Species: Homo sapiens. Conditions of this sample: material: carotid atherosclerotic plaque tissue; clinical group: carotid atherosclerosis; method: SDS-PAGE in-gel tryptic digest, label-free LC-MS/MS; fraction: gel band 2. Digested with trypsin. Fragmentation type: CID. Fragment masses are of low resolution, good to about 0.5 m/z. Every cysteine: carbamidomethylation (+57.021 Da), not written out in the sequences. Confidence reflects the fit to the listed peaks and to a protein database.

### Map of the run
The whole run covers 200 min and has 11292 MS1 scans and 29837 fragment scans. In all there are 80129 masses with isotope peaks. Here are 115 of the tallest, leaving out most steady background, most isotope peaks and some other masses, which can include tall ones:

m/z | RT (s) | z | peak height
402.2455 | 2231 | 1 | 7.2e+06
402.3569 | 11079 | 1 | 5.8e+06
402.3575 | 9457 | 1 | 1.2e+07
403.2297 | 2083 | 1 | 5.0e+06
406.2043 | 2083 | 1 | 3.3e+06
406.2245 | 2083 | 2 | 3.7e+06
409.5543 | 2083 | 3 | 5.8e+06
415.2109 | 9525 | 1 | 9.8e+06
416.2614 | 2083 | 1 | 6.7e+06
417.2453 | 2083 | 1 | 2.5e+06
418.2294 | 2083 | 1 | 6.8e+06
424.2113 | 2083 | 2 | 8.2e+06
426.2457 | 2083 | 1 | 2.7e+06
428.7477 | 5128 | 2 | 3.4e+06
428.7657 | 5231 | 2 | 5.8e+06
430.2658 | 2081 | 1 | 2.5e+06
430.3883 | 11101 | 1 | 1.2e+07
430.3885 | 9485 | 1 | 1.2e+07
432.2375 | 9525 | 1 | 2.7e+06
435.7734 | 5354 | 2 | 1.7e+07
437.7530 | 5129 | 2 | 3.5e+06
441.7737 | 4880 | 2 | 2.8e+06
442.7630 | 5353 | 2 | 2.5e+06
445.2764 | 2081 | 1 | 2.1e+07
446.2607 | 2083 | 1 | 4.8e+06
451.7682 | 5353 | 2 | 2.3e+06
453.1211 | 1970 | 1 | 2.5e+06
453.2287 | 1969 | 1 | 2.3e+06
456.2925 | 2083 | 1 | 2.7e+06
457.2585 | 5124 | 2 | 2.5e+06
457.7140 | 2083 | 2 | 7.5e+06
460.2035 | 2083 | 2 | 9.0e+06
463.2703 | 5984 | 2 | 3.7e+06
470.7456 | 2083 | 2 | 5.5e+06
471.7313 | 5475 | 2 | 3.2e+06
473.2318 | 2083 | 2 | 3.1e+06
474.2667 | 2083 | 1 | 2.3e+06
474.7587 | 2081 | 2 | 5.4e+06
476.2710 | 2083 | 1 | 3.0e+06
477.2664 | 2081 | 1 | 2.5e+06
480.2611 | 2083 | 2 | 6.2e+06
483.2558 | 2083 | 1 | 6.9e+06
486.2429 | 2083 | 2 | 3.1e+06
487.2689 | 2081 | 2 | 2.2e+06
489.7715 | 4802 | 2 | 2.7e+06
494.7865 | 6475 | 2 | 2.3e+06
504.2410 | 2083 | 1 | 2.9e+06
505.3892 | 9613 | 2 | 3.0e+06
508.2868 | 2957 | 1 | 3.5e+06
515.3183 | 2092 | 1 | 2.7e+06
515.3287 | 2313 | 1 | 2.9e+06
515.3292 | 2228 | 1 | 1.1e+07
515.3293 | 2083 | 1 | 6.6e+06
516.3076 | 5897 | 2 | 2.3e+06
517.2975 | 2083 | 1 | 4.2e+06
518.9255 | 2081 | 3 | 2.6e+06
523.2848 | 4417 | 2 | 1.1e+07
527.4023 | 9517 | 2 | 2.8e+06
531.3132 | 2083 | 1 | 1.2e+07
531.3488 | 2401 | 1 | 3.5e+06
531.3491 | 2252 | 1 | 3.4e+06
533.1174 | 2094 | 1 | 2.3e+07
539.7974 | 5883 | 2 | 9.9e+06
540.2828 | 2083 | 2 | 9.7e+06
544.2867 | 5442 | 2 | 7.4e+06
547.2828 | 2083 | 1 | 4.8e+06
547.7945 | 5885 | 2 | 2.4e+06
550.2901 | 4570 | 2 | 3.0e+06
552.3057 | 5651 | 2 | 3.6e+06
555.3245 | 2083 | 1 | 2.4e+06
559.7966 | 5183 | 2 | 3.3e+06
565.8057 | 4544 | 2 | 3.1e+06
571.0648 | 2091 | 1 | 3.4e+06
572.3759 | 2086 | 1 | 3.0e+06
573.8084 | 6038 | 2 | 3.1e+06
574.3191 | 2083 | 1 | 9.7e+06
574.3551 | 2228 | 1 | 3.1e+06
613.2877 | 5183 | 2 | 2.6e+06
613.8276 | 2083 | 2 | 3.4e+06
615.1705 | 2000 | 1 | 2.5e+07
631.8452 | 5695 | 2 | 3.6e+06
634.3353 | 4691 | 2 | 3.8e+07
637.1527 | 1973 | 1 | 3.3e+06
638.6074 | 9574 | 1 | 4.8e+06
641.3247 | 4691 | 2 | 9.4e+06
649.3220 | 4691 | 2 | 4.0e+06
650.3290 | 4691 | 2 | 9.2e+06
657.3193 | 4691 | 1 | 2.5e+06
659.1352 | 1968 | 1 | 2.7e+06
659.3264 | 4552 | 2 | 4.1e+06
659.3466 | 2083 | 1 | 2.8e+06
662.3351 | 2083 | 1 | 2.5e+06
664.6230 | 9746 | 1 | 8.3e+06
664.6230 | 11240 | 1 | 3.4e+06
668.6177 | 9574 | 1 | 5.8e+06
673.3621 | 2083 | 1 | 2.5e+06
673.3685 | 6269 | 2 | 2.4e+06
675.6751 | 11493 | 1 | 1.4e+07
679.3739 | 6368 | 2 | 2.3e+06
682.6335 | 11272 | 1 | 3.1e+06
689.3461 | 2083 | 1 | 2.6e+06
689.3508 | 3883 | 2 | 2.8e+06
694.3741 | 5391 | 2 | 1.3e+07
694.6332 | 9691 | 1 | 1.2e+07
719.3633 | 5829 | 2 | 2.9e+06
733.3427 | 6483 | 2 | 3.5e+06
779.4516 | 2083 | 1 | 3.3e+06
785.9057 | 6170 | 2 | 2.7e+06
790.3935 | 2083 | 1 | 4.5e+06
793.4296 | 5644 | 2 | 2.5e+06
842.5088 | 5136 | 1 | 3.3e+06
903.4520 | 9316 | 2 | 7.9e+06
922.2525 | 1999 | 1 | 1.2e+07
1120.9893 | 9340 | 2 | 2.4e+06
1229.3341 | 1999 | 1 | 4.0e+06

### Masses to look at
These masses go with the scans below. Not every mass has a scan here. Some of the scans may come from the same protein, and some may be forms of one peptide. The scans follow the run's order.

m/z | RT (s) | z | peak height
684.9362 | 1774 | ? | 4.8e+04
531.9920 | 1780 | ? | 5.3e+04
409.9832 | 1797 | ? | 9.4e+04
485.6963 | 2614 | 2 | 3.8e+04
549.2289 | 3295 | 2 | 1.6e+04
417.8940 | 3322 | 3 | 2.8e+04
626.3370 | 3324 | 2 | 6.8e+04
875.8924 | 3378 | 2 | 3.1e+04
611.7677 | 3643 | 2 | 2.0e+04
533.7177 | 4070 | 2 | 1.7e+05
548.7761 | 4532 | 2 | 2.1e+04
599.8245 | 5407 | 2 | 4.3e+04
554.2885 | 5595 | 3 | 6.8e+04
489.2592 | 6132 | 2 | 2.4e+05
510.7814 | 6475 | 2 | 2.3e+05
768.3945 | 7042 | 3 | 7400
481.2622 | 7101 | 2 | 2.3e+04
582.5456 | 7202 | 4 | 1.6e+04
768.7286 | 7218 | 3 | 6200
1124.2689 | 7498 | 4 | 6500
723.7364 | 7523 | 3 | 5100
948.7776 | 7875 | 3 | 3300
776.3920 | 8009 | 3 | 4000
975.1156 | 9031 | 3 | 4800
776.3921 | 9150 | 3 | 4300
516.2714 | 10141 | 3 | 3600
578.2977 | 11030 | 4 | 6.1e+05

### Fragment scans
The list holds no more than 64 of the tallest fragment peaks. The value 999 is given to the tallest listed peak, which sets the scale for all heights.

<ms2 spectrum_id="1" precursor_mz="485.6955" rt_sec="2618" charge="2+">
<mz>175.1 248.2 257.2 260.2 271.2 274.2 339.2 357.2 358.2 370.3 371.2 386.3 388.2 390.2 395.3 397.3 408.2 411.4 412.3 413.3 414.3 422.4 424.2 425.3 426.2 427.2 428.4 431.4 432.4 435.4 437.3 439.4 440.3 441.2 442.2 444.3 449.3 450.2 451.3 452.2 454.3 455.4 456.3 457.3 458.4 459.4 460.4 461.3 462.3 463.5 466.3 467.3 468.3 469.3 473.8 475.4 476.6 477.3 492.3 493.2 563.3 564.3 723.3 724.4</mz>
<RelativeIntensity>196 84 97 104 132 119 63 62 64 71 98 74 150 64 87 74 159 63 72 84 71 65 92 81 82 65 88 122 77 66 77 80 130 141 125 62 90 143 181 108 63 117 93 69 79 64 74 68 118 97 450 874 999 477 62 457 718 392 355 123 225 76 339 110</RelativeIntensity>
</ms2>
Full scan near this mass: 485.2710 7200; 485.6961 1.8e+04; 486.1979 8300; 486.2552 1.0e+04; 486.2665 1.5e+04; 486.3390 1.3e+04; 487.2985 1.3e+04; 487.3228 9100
Peak assignments:
mz,ion
175.1,y1 +R
395.3,y3 +GY
492.3,y4 +P
563.3,y5 +A
723.3,y6 +C
248.2,b2 +CS
408.2,b3 +C
390.2,b3-H2O
476.6,p-H2O^2
493.2,y4 13C
564.3,y5 13C
724.4,y6 13C
Putative IDs:
1. CSCAPGYR 0.99

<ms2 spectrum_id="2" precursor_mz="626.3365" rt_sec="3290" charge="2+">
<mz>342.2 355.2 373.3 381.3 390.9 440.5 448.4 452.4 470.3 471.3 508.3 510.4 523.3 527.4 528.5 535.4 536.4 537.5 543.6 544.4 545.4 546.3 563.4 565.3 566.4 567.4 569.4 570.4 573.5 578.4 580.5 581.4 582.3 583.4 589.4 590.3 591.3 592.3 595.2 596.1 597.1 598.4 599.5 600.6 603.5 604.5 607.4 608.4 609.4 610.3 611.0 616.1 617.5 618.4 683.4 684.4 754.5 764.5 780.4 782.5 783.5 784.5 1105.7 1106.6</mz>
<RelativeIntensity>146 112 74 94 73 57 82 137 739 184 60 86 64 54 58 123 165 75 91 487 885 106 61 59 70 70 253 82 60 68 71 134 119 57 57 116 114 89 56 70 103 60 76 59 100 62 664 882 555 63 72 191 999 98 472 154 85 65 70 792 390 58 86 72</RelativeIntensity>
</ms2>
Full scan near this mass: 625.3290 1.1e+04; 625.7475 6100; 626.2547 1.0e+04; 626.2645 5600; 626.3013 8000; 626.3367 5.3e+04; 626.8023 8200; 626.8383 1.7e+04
Peak assignments:
mz,ion
373.3,y3 +PEK
470.3,y4 +P
569.4,y5 +V
683.4,b7
342.2,b7^2
782.5,b8 +V
1105.7,b11 +PPE
355.2,y3-H2O
452.4,y4-H2O
536.4,b6-H2O
764.5,b8-H2O
617.5,p-H2O^2
471.3,y4 13C
570.4,y5 13C
684.4,b7 13C
783.5,b8 13C
1106.6,b11 13C
Putative IDs:
1. RPGTAAEVPPEK 0.90

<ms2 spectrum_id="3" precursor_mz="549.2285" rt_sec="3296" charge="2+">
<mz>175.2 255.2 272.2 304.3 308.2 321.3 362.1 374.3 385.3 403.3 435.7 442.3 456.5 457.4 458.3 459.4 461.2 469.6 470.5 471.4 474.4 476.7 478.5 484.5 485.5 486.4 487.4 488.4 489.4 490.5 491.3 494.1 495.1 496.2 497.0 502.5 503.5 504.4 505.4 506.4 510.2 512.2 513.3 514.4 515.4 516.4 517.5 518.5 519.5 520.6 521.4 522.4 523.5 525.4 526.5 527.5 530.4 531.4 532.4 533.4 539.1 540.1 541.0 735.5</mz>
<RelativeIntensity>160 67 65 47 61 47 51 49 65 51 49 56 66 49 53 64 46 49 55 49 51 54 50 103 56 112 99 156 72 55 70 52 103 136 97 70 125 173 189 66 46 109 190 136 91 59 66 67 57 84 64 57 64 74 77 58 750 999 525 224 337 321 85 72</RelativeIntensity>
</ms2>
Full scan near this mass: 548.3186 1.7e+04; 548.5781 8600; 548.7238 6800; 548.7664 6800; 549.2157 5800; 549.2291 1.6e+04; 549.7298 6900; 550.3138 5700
Peak assignments:
mz,ion
175.2,b2 or y1
Putative IDs:
1. SSETQCTER 0.90

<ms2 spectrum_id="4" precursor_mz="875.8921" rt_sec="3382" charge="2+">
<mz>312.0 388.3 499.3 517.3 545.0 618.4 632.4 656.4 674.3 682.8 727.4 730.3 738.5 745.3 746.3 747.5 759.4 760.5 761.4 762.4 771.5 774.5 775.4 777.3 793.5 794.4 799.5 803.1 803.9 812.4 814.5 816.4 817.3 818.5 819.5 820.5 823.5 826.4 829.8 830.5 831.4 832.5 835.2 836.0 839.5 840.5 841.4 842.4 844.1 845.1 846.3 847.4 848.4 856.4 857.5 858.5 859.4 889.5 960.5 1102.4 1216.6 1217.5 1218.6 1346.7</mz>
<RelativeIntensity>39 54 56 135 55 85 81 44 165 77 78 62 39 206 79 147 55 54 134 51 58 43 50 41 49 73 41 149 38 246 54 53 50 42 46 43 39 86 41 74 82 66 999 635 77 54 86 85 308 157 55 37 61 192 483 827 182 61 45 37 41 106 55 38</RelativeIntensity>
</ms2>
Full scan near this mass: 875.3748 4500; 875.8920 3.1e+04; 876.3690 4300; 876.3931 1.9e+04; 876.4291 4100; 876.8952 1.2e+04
Peak assignments:
mz,ion
388.3,y3 +LQK
517.3,y4 +E
632.4,y5 +D
761.4,y6 +E
889.5,y7 +K
960.5,y8 +A
545.0,y9^2 +Q
618.4,y10^2 +M(+15.99)
747.5,y12^2 +EE
774.5,b6-NH3
1102.4,b9-NH3
1216.6,b10-H2O
1217.5,b10-NH3
803.1,b13^2 or y13-H2O^2
762.4,y6 13C
Putative IDs:
1. QEEEM(+15.99)QAKEDELQK 0.99

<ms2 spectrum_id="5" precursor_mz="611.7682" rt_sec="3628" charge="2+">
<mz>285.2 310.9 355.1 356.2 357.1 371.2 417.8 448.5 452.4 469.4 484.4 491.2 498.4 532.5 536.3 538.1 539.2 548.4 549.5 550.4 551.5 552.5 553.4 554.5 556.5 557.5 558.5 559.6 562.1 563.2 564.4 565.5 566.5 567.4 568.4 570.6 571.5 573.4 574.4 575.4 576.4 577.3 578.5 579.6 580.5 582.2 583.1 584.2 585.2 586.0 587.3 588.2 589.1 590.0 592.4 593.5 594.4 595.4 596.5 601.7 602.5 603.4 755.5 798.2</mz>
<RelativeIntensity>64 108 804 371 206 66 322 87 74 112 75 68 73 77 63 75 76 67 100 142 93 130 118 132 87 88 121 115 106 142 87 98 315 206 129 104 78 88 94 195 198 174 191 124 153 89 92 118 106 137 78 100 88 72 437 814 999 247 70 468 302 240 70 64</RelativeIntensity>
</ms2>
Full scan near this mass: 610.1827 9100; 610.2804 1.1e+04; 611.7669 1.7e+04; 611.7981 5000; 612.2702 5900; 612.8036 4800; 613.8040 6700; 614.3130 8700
Peak assignments:
mz,ion
491.2,y3 +CRR
310.9,y4^2 +E
417.8,y6^2 +VD
371.2,b3-H2O
Putative IDs:
1. CIDVDECRR 0.85
2. anything else 0.15

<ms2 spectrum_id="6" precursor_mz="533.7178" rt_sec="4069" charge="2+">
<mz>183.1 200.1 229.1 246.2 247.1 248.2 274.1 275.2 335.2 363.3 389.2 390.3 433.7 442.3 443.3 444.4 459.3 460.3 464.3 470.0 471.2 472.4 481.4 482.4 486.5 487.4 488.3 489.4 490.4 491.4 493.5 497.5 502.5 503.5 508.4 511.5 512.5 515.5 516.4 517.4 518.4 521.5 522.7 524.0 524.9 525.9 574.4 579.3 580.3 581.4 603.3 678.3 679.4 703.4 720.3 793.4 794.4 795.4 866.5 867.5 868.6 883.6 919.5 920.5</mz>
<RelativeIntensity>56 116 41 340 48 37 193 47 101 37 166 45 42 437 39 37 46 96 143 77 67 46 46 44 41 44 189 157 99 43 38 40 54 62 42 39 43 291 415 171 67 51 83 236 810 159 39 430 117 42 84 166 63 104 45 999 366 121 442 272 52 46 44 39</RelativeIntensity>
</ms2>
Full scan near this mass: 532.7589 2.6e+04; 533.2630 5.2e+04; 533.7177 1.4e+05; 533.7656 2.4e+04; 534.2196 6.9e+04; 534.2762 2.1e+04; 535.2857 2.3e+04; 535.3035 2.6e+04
Peak assignments:
mz,ion
335.2,y2 +CR
464.3,y3 +E
579.3,y4 +D
678.3,y5 +V
793.4,y6 +D
274.1,b2 +CI
389.2,b3 +D
488.3,b4 +V
603.3,b5 +D
246.2,a2
460.3,a4
524.9,p-H2O^2
390.3,b3 13C
580.3,y4 13C
679.4,y5 13C
794.4,y6 13C
Putative IDs:
1. CIDVDECR 0.50
2. CLDVDECR 0.50

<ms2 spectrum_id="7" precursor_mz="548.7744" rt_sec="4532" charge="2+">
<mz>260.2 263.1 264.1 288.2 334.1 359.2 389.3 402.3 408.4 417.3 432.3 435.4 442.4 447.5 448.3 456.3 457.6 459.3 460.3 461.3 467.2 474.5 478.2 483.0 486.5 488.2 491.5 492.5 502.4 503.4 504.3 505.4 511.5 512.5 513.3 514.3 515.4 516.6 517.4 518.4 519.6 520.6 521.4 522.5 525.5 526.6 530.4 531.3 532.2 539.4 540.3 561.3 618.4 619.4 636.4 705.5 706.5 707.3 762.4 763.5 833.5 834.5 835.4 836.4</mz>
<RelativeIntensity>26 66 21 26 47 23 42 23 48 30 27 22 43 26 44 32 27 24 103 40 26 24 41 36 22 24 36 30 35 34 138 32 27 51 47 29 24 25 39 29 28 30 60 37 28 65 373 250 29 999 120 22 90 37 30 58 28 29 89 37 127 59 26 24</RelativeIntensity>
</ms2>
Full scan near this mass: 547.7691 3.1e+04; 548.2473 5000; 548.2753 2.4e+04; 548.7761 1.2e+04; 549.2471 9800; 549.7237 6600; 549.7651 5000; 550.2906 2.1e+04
Peak assignments:
mz,ion
504.3,y4
478.2,b4
460.3,b4-H2O
539.4,p-H2O^2
505.4,y4 13C
Putative IDs:
1. FSRSDELSR 0.55
2. PFYASENLR 0.10
3. anything else 0.35

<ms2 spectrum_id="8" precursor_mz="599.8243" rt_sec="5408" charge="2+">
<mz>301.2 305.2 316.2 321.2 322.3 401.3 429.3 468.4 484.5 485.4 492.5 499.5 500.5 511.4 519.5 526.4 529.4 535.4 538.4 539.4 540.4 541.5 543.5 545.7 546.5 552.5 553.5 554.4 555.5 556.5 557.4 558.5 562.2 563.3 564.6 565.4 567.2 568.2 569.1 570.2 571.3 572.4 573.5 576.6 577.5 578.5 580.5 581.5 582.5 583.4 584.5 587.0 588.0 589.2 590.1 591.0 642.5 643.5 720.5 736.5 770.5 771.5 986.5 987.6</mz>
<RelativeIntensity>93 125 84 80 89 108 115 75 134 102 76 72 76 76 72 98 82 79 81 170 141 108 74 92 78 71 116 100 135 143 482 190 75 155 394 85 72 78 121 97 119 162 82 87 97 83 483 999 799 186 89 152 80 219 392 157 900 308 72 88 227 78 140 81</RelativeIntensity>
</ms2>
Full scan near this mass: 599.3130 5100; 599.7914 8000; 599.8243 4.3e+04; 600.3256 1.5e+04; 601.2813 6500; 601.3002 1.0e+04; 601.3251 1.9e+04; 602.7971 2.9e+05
Peak assignments:
mz,ion
642.5,y5
770.5,y6 +Q
543.5,y9^2 +SDL
316.2,b3 +LSD
429.3,b4 +L
557.4,b5 +Q
539.4,b5-H2O
401.3,a4
558.5,b5 13C
643.5,y5 13C
771.5,y6 13C
Putative IDs:
1. LSDLQPQIER 0.99

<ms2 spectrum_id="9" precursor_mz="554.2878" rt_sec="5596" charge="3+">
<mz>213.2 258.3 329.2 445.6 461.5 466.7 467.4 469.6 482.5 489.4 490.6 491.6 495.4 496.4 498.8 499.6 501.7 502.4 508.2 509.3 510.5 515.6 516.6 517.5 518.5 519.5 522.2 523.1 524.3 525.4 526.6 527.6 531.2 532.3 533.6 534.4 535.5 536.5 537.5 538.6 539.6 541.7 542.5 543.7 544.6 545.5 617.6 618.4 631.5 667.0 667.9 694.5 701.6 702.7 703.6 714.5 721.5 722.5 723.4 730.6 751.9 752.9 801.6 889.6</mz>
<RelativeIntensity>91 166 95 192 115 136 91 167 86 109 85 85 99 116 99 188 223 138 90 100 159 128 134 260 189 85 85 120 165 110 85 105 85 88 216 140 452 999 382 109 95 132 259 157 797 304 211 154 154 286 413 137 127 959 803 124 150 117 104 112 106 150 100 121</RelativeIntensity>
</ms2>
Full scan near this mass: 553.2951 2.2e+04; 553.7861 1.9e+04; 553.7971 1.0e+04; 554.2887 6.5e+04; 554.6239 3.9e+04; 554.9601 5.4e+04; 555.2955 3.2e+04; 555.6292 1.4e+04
Peak assignments: no assignments
Putative IDs: none found

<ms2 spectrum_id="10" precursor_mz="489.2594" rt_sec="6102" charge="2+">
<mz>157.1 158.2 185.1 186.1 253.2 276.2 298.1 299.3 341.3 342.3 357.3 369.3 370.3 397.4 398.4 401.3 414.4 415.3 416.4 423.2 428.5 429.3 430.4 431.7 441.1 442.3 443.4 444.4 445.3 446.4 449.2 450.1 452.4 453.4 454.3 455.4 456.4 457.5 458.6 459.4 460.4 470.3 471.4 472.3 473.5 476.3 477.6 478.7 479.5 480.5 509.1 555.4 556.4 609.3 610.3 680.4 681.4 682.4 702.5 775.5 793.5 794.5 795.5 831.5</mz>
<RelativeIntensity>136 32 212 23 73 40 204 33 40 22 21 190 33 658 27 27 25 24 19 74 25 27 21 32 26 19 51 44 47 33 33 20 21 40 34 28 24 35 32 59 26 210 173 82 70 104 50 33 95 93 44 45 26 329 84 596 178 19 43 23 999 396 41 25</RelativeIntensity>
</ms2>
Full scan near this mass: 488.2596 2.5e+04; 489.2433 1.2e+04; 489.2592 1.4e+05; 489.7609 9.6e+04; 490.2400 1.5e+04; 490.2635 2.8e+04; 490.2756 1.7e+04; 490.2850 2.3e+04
Peak assignments:
mz,ion
276.2,y2 +EK
423.2,y3 +M(+15.99)
609.3,y4 +W
680.4,y5 +A
793.5,y6 +I
397.4,y6^2
185.1,b2 +AI
298.1,b3 +I
369.3,b4 +A
555.4,b5 +W
702.5,b6 +M(+15.99)
831.5,b7 +E
775.5,y6-H2O
157.1,a2
370.3,b4 13C
610.3,y4 13C
681.4,y5 13C
794.5,y6 13C
Putative IDs:
1. AIIAWM(+15.99)EK 0.99

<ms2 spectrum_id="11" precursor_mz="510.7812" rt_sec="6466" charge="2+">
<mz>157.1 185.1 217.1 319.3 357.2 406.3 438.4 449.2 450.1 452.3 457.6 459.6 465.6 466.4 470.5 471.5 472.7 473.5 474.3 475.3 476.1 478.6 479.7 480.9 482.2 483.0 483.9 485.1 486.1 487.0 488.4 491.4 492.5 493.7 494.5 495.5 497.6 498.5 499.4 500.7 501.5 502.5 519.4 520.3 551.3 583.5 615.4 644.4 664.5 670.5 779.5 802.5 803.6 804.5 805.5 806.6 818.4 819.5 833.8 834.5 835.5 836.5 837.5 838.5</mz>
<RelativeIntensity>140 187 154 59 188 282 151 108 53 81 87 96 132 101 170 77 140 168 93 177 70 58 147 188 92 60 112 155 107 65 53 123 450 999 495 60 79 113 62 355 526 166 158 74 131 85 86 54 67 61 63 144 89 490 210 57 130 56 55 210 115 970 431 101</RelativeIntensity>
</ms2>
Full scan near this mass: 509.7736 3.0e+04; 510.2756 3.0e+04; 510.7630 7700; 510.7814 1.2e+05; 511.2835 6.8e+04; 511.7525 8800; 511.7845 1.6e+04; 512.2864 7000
Peak assignments:
mz,ion
357.2,y3 +IPK
470.5,y4 +L
551.3,b4
664.5,b5 +L
501.5,p-H2O^2
Putative IDs:
1. NIYCLIPK 0.40
2. anything else 0.60

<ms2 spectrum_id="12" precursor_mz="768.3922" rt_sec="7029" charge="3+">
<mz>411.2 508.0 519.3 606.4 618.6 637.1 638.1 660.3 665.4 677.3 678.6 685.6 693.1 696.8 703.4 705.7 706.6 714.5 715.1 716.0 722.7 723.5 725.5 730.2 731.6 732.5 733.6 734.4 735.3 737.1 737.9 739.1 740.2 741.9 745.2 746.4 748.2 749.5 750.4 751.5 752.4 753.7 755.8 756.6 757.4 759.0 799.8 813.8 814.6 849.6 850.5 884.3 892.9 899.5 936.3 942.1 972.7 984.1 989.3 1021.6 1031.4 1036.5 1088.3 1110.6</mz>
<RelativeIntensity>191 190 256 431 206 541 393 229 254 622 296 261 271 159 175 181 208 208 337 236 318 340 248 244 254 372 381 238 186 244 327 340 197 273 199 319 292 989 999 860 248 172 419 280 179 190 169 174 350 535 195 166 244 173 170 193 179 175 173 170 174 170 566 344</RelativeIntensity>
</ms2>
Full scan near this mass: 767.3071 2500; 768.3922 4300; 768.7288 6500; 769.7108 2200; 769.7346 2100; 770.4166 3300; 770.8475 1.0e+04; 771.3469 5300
Peak assignments:
mz,ion
519.3,y5
606.4,y6 +S
677.3,y7 +A
1088.3,y20^2
693.1,b12^2
849.6,b15^2 +ELA
892.9,b16^2 +S
1036.5,b19^2 +SLS
660.3,y7-NH3
Putative IDs:
1. KQADLEKEELAEELASSLSGR 0.99

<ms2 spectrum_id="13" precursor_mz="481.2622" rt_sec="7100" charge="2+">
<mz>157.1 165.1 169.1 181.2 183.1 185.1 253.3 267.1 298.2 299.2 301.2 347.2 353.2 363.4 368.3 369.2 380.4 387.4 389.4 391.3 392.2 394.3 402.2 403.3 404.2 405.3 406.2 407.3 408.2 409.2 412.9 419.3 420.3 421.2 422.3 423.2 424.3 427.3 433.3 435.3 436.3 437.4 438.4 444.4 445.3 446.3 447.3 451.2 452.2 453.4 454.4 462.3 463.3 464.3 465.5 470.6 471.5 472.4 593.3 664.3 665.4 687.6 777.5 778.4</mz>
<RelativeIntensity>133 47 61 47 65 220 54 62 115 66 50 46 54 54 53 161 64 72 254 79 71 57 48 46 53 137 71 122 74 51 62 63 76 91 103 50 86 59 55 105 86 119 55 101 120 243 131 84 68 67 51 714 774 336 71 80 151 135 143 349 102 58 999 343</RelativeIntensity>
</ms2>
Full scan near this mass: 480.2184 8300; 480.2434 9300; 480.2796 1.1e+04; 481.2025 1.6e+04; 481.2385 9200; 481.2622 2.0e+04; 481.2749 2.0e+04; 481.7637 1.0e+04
Against scan 10, this peptide measures about 15.99 Da lighter. The peaks in common include that scan's b2, b3 and b4. Shifted by that mass, divided by the ion's charge: scan 10's y3 to 407.3, y4 to 593.3, y5 to 664.3, y6 to 777.5, y6^2 to 389.4.
Peak assignments:
mz,ion
407.3,y3 +MEK
593.3,y4 +W
664.3,y5 +A
777.5,y6 +I
389.4,y6^2
185.1,b2 +AI
298.2,b3 +I
369.2,b4 +A
157.1,a2
665.4,y5 13C
778.4,y6 13C
Putative IDs:
1. AIIAWMEK 0.99

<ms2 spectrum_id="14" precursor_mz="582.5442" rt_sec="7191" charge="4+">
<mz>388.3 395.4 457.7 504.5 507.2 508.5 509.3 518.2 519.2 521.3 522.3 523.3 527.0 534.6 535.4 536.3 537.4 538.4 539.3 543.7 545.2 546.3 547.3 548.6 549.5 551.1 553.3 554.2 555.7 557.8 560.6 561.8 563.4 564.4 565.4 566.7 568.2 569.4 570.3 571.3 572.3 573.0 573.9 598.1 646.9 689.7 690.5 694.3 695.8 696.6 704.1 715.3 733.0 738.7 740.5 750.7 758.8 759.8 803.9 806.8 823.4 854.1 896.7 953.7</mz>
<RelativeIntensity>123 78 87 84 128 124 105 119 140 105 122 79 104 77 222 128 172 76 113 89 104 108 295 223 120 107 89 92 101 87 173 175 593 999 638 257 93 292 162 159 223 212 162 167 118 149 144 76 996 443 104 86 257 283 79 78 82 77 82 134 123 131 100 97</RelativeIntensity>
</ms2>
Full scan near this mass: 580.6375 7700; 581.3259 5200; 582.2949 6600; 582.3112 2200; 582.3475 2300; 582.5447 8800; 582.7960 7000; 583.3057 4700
Peak assignments:
mz,ion
388.3,y3 +VNR
535.4,y4 +F
646.9,y10^2
854.1,y14^2
695.8,y18^3
507.2,b5
758.8,b14^2
896.7,b16^2 +QM(+15.99)
Putative IDs:
1. LQGAHLTSILSHEEQM(+15.99)FVNR as its M+1 isotope 0.80
2. LQGAHLTSILSHEEQ(+0.98)M(+15.99)FVNR 0.05
3. anything else 0.15

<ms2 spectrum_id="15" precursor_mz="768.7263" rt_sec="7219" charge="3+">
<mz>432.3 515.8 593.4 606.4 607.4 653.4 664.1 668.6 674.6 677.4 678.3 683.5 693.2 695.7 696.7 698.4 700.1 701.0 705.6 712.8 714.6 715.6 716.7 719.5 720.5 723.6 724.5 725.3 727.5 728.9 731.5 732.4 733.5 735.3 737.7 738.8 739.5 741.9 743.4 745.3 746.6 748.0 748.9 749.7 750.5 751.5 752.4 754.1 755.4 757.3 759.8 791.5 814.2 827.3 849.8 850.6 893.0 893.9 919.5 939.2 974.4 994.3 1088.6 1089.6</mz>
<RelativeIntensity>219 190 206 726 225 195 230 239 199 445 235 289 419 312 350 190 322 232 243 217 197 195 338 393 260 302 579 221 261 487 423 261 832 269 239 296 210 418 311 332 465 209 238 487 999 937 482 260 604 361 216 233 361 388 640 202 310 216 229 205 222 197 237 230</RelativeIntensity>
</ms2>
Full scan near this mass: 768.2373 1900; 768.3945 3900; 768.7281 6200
Peak assignments:
mz,ion
432.3,y4
606.4,y6 +SS
677.4,y7 +A
919.5,y9 +EL
693.2,b12^2
757.3,b13^2 +E
814.2,b14^2 +L
849.8,b15^2 +A
893.0,b16^2 +S
607.4,y6 13C
678.3,y7 13C
Putative IDs:
1. KQADLEKEELAEELASSLSGR as its M+1 isotope 0.45
2. anything else 0.55

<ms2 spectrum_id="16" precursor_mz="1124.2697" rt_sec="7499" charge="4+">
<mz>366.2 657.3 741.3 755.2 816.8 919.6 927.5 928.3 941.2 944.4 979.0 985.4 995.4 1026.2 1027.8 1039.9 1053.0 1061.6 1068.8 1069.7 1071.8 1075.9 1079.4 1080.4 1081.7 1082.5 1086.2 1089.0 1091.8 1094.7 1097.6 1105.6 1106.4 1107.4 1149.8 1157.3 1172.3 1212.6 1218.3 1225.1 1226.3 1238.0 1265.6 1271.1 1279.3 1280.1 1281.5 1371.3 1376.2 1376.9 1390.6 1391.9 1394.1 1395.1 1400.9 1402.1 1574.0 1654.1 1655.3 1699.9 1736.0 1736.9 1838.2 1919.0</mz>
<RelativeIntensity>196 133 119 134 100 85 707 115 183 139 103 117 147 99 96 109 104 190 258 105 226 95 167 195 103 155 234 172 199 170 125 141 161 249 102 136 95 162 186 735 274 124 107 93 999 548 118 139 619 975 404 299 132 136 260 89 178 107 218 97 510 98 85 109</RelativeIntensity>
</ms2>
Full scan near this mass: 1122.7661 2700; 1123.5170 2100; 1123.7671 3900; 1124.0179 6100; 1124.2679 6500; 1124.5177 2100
Peak assignments: no assignments
Putative IDs: no confident match

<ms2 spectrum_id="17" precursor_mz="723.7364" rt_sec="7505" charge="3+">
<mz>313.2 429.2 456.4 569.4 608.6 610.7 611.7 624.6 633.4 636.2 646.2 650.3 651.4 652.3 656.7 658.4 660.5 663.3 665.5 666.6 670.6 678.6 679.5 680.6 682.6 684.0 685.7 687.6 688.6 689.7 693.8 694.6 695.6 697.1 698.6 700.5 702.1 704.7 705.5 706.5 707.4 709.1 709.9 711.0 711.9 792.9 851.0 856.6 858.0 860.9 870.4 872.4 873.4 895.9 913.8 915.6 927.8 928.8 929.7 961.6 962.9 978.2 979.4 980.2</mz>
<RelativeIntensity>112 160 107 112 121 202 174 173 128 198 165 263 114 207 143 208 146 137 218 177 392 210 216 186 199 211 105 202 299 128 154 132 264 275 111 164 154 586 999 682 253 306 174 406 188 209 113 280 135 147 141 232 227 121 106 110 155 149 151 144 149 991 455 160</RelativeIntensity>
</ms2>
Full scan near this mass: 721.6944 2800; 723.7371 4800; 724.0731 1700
Peak assignments: no assignments
Putative IDs: unassigned

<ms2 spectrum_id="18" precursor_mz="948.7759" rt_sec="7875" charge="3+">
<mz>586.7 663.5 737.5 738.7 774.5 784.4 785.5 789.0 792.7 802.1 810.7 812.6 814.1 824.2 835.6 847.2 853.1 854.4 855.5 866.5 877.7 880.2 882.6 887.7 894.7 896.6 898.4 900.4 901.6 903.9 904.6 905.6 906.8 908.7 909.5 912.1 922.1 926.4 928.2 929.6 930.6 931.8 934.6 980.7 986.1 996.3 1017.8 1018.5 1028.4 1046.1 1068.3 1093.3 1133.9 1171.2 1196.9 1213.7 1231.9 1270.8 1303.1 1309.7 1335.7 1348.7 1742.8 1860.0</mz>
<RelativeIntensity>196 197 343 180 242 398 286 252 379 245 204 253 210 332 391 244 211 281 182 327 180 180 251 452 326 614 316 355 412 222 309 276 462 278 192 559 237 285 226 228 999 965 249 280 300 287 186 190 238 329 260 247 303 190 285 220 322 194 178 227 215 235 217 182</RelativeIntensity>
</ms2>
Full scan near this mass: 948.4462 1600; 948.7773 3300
Peak assignments: no assignments
Putative IDs: not identified

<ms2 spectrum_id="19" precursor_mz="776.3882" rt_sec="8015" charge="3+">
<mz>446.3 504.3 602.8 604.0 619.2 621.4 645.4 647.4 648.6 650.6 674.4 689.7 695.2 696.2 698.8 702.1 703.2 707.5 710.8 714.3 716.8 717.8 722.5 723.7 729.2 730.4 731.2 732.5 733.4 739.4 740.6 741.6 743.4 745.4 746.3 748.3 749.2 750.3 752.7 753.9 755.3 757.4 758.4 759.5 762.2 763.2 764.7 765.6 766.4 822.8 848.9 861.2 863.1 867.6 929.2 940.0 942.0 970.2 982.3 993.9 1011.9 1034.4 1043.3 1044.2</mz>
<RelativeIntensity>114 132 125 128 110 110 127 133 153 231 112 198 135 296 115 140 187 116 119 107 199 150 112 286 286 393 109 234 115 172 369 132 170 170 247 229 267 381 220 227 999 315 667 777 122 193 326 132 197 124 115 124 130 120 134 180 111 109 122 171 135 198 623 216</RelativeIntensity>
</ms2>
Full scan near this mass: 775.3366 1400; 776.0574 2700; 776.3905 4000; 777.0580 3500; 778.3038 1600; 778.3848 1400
Peak assignments: no assignments
Putative IDs: unassigned

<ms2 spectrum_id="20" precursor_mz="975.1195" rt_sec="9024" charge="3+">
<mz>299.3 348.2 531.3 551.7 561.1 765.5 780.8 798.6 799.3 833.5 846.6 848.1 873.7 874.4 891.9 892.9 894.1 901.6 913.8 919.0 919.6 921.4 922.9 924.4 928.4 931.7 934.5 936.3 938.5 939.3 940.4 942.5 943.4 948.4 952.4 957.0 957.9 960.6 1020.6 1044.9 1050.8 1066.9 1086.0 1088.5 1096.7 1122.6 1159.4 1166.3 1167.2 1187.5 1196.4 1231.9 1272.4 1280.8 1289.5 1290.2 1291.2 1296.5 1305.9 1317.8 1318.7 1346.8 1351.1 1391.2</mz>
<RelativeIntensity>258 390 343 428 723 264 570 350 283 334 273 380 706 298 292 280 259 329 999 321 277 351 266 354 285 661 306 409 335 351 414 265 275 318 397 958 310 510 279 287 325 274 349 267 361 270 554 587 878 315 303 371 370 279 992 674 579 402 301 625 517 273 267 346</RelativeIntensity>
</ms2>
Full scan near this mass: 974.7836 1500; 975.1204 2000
Peak assignments:
mz,ion
1088.5,y10
833.5,y15^2
299.3,b6^2
846.6,b15^2
1231.9,b22^2
Putative IDs:
1. TVLSPVEPSCEGM(+15.99)QCAAGQRCQVVGGK as its M+2 isotope 0.50
2. anything else 0.50

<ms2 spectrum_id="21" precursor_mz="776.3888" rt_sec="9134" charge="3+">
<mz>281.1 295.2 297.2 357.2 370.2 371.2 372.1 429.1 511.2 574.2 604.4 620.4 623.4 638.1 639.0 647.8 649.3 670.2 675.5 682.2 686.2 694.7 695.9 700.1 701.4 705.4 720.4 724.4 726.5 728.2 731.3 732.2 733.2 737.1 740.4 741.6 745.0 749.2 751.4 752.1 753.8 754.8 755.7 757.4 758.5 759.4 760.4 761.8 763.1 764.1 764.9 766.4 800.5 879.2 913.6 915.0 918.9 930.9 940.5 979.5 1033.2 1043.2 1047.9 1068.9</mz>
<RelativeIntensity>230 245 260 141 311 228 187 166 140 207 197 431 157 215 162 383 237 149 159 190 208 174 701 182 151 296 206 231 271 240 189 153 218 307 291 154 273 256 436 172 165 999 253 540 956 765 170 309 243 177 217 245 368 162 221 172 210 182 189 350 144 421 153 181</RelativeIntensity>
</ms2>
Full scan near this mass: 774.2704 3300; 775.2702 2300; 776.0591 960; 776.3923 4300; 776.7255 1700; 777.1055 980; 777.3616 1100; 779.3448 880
Peak assignments: no assignments
Putative IDs: unassigned

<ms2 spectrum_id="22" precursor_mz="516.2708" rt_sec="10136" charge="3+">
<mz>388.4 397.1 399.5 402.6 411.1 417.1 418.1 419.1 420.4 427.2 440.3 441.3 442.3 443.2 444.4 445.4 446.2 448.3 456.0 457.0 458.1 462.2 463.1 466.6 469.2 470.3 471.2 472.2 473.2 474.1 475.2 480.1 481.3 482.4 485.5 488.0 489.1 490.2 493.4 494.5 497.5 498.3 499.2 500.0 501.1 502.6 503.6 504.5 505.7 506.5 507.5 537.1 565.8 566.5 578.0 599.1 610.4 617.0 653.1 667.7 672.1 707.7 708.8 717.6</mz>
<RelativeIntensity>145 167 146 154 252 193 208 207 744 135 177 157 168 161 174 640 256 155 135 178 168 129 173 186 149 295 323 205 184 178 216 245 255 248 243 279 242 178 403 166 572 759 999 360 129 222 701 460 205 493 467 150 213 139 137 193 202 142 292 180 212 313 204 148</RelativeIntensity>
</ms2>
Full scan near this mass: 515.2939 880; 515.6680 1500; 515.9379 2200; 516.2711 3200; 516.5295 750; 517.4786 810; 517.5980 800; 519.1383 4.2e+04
Peak assignments:
mz,ion
444.4,y3 +LRR
Putative IDs:
1. KMQAGEEVTELRR 0.40
2. anything else 0.60

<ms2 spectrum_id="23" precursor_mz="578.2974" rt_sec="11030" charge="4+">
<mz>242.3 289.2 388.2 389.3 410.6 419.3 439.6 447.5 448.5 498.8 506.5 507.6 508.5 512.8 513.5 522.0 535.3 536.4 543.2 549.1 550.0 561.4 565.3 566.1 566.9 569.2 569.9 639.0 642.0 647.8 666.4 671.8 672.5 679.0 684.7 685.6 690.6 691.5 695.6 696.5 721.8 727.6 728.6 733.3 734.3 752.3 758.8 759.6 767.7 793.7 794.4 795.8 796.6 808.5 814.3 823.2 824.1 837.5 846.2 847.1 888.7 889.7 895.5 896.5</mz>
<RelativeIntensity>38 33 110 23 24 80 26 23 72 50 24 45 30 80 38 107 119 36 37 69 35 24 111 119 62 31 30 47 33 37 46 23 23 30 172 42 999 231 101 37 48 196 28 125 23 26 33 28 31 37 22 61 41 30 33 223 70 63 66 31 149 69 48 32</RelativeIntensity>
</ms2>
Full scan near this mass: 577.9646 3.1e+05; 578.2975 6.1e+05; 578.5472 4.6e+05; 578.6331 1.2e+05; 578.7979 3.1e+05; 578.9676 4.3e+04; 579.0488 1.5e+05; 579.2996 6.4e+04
Peak assignments:
mz,ion
289.2,y2 +NR
388.2,y3 +V
535.3,y4 +F
666.4,y5 +M
794.4,y6 +Q
695.6,y11^2
690.6,y18^3
733.3,y19^3 +Q
242.3,b2 +LQ
808.5,b8
823.2,b15^2
888.7,b16^2 +M
389.3,y3 13C
536.4,y4 13C
Putative IDs:
1. LQGAHLTSILSHEEQMFVNR 0.99

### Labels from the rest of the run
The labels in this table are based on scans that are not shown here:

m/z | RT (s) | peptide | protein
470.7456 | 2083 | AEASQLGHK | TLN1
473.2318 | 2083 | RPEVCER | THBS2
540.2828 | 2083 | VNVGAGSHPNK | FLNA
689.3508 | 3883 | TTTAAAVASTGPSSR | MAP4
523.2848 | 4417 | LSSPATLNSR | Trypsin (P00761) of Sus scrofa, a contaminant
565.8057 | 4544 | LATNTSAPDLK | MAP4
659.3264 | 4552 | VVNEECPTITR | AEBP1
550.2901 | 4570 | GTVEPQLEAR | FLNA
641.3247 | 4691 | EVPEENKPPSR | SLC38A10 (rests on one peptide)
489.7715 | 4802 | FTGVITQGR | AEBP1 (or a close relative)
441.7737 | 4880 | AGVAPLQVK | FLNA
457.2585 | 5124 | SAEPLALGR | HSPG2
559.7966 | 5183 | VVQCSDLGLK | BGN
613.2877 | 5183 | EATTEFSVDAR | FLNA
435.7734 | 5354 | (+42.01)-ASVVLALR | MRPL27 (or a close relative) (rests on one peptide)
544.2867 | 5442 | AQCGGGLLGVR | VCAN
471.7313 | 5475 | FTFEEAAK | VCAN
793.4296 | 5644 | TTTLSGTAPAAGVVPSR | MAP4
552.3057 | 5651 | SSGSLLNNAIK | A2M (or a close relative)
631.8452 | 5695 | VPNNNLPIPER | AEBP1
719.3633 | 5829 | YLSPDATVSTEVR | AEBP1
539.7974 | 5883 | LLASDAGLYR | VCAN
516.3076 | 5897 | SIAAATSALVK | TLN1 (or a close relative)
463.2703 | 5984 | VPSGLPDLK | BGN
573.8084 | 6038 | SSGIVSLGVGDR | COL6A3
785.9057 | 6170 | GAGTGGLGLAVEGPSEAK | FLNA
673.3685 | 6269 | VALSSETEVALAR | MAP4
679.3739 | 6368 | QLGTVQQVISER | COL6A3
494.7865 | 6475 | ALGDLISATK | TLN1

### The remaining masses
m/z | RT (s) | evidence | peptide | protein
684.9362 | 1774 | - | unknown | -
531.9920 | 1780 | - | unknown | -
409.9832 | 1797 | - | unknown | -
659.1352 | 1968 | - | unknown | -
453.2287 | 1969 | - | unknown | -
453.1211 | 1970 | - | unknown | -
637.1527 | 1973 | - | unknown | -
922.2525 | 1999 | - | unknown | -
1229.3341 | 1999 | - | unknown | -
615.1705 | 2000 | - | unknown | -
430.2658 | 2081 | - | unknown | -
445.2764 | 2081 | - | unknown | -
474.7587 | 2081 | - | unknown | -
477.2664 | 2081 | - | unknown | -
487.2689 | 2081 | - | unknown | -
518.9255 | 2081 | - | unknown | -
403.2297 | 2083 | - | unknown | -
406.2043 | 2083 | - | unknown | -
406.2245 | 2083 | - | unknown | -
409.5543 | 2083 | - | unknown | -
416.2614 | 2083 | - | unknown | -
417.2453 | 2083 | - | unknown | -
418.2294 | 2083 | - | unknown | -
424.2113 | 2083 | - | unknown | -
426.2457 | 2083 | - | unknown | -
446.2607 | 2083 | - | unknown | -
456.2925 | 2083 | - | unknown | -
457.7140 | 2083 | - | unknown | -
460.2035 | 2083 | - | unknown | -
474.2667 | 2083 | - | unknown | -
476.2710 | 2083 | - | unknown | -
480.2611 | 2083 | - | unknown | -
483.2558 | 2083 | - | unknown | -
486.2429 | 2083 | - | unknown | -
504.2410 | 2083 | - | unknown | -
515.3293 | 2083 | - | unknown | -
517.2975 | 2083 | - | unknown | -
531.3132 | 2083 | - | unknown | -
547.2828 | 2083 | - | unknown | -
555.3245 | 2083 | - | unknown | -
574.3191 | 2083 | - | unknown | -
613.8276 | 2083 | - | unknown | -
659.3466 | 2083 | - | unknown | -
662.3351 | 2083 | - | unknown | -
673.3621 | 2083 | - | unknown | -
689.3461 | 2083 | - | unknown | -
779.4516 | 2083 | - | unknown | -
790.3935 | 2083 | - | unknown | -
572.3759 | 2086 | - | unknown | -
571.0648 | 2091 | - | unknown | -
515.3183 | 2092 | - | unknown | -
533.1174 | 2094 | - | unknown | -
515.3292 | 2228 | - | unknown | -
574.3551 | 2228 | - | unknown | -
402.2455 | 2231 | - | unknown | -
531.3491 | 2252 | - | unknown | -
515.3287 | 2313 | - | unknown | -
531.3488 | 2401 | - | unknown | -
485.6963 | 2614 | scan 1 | CSCAPGYR | LTBP4
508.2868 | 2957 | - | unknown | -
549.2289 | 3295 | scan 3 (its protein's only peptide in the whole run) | SSETQCTER | CLEC4E (rests on one peptide)
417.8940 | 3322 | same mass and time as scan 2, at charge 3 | RPGTAAEVPPEK | AEBP1
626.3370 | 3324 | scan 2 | RPGTAAEVPPEK | AEBP1
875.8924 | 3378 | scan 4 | QEEEM(+15.99)QAKEDELQK | MYH11
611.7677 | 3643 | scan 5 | CIDVDECRR | LTBP4
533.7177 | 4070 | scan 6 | CIDVDECR (I or L uncertain) | LTBP4
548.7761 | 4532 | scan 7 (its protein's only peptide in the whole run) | FSRSDELSR (uncertain) | KLF15, if the peptide is right (rests on one peptide)
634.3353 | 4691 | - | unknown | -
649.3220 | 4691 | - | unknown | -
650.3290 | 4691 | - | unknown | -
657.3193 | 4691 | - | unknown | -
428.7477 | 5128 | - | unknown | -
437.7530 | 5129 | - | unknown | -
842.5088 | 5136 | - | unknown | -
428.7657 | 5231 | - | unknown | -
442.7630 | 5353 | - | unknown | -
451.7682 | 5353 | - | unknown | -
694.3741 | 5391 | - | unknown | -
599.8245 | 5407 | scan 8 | LSDLQPQIER | DMD
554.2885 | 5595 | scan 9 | unknown | -
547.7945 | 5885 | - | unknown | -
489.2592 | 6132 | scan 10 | AIIAWM(+15.99)EK | AEBP1
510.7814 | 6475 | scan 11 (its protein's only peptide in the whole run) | NIYCLIPK (only a guess) | ROS1, if the peptide is right (rests on one peptide)
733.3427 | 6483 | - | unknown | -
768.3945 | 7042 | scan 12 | KQADLEKEELAEELASSLSGR | MYH11
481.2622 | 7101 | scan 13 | AIIAWMEK | AEBP1
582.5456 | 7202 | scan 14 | LQGAHLTSILSHEEQM(+15.99)FVNR as its M+1 isotope (uncertain) | VCAN
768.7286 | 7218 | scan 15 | KQADLEKEELAEELASSLSGR as its M+1 isotope (only a guess) | MYH11, if the peptide is right
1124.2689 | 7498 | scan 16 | unknown | -
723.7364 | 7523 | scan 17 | unknown | -
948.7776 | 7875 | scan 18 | unknown | -
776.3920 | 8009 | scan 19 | unknown | -
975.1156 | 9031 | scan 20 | TVLSPVEPSCEGM(+15.99)QCAAGQRCQVVGGK as its M+2 isotope (uncertain) | FCGBP, if the peptide is right
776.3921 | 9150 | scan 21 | unknown | -
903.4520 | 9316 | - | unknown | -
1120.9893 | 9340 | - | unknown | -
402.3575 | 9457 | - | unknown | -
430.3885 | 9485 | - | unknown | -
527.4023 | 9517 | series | likely a PEG-type polymer or detergent, one of a series with steps of C2H4O | -
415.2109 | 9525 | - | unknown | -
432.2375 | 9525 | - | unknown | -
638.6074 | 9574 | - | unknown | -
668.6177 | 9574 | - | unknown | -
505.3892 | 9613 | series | likely a PEG-type polymer or detergent, one of a series with steps of C2H4O | -
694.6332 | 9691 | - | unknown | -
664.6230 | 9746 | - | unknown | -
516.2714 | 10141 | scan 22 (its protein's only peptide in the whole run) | KMQAGEEVTELRR (only a guess) | RBM26, if the peptide is right (rests on one peptide)
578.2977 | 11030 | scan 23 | LQGAHLTSILSHEEQMFVNR | VCAN
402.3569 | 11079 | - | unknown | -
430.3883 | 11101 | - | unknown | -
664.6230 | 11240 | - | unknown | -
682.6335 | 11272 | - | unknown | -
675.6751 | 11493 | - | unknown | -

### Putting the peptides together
- Scans 1, 5 and 6: 3 peptides of Latent-transforming growth factor beta-binding protein 4 (LTBP4, Q8N2S1). These scans cover residues 585-593 and 860-867 of its 1624 residues.
- Scans 2, 10 and 13: 2 peptides of Adipocyte enhancer-binding protein 1 (AEBP1, Q8IUX7). These scans cover residues 78-89 and 746-753 of its 1158 residues.
- Scans 4 and 12: 2 peptides of Myosin-11 (MYH11, P35749). These scans cover residues 850-863 and 1704-1724 of its 1972 residues. Scan 15 may belong here too.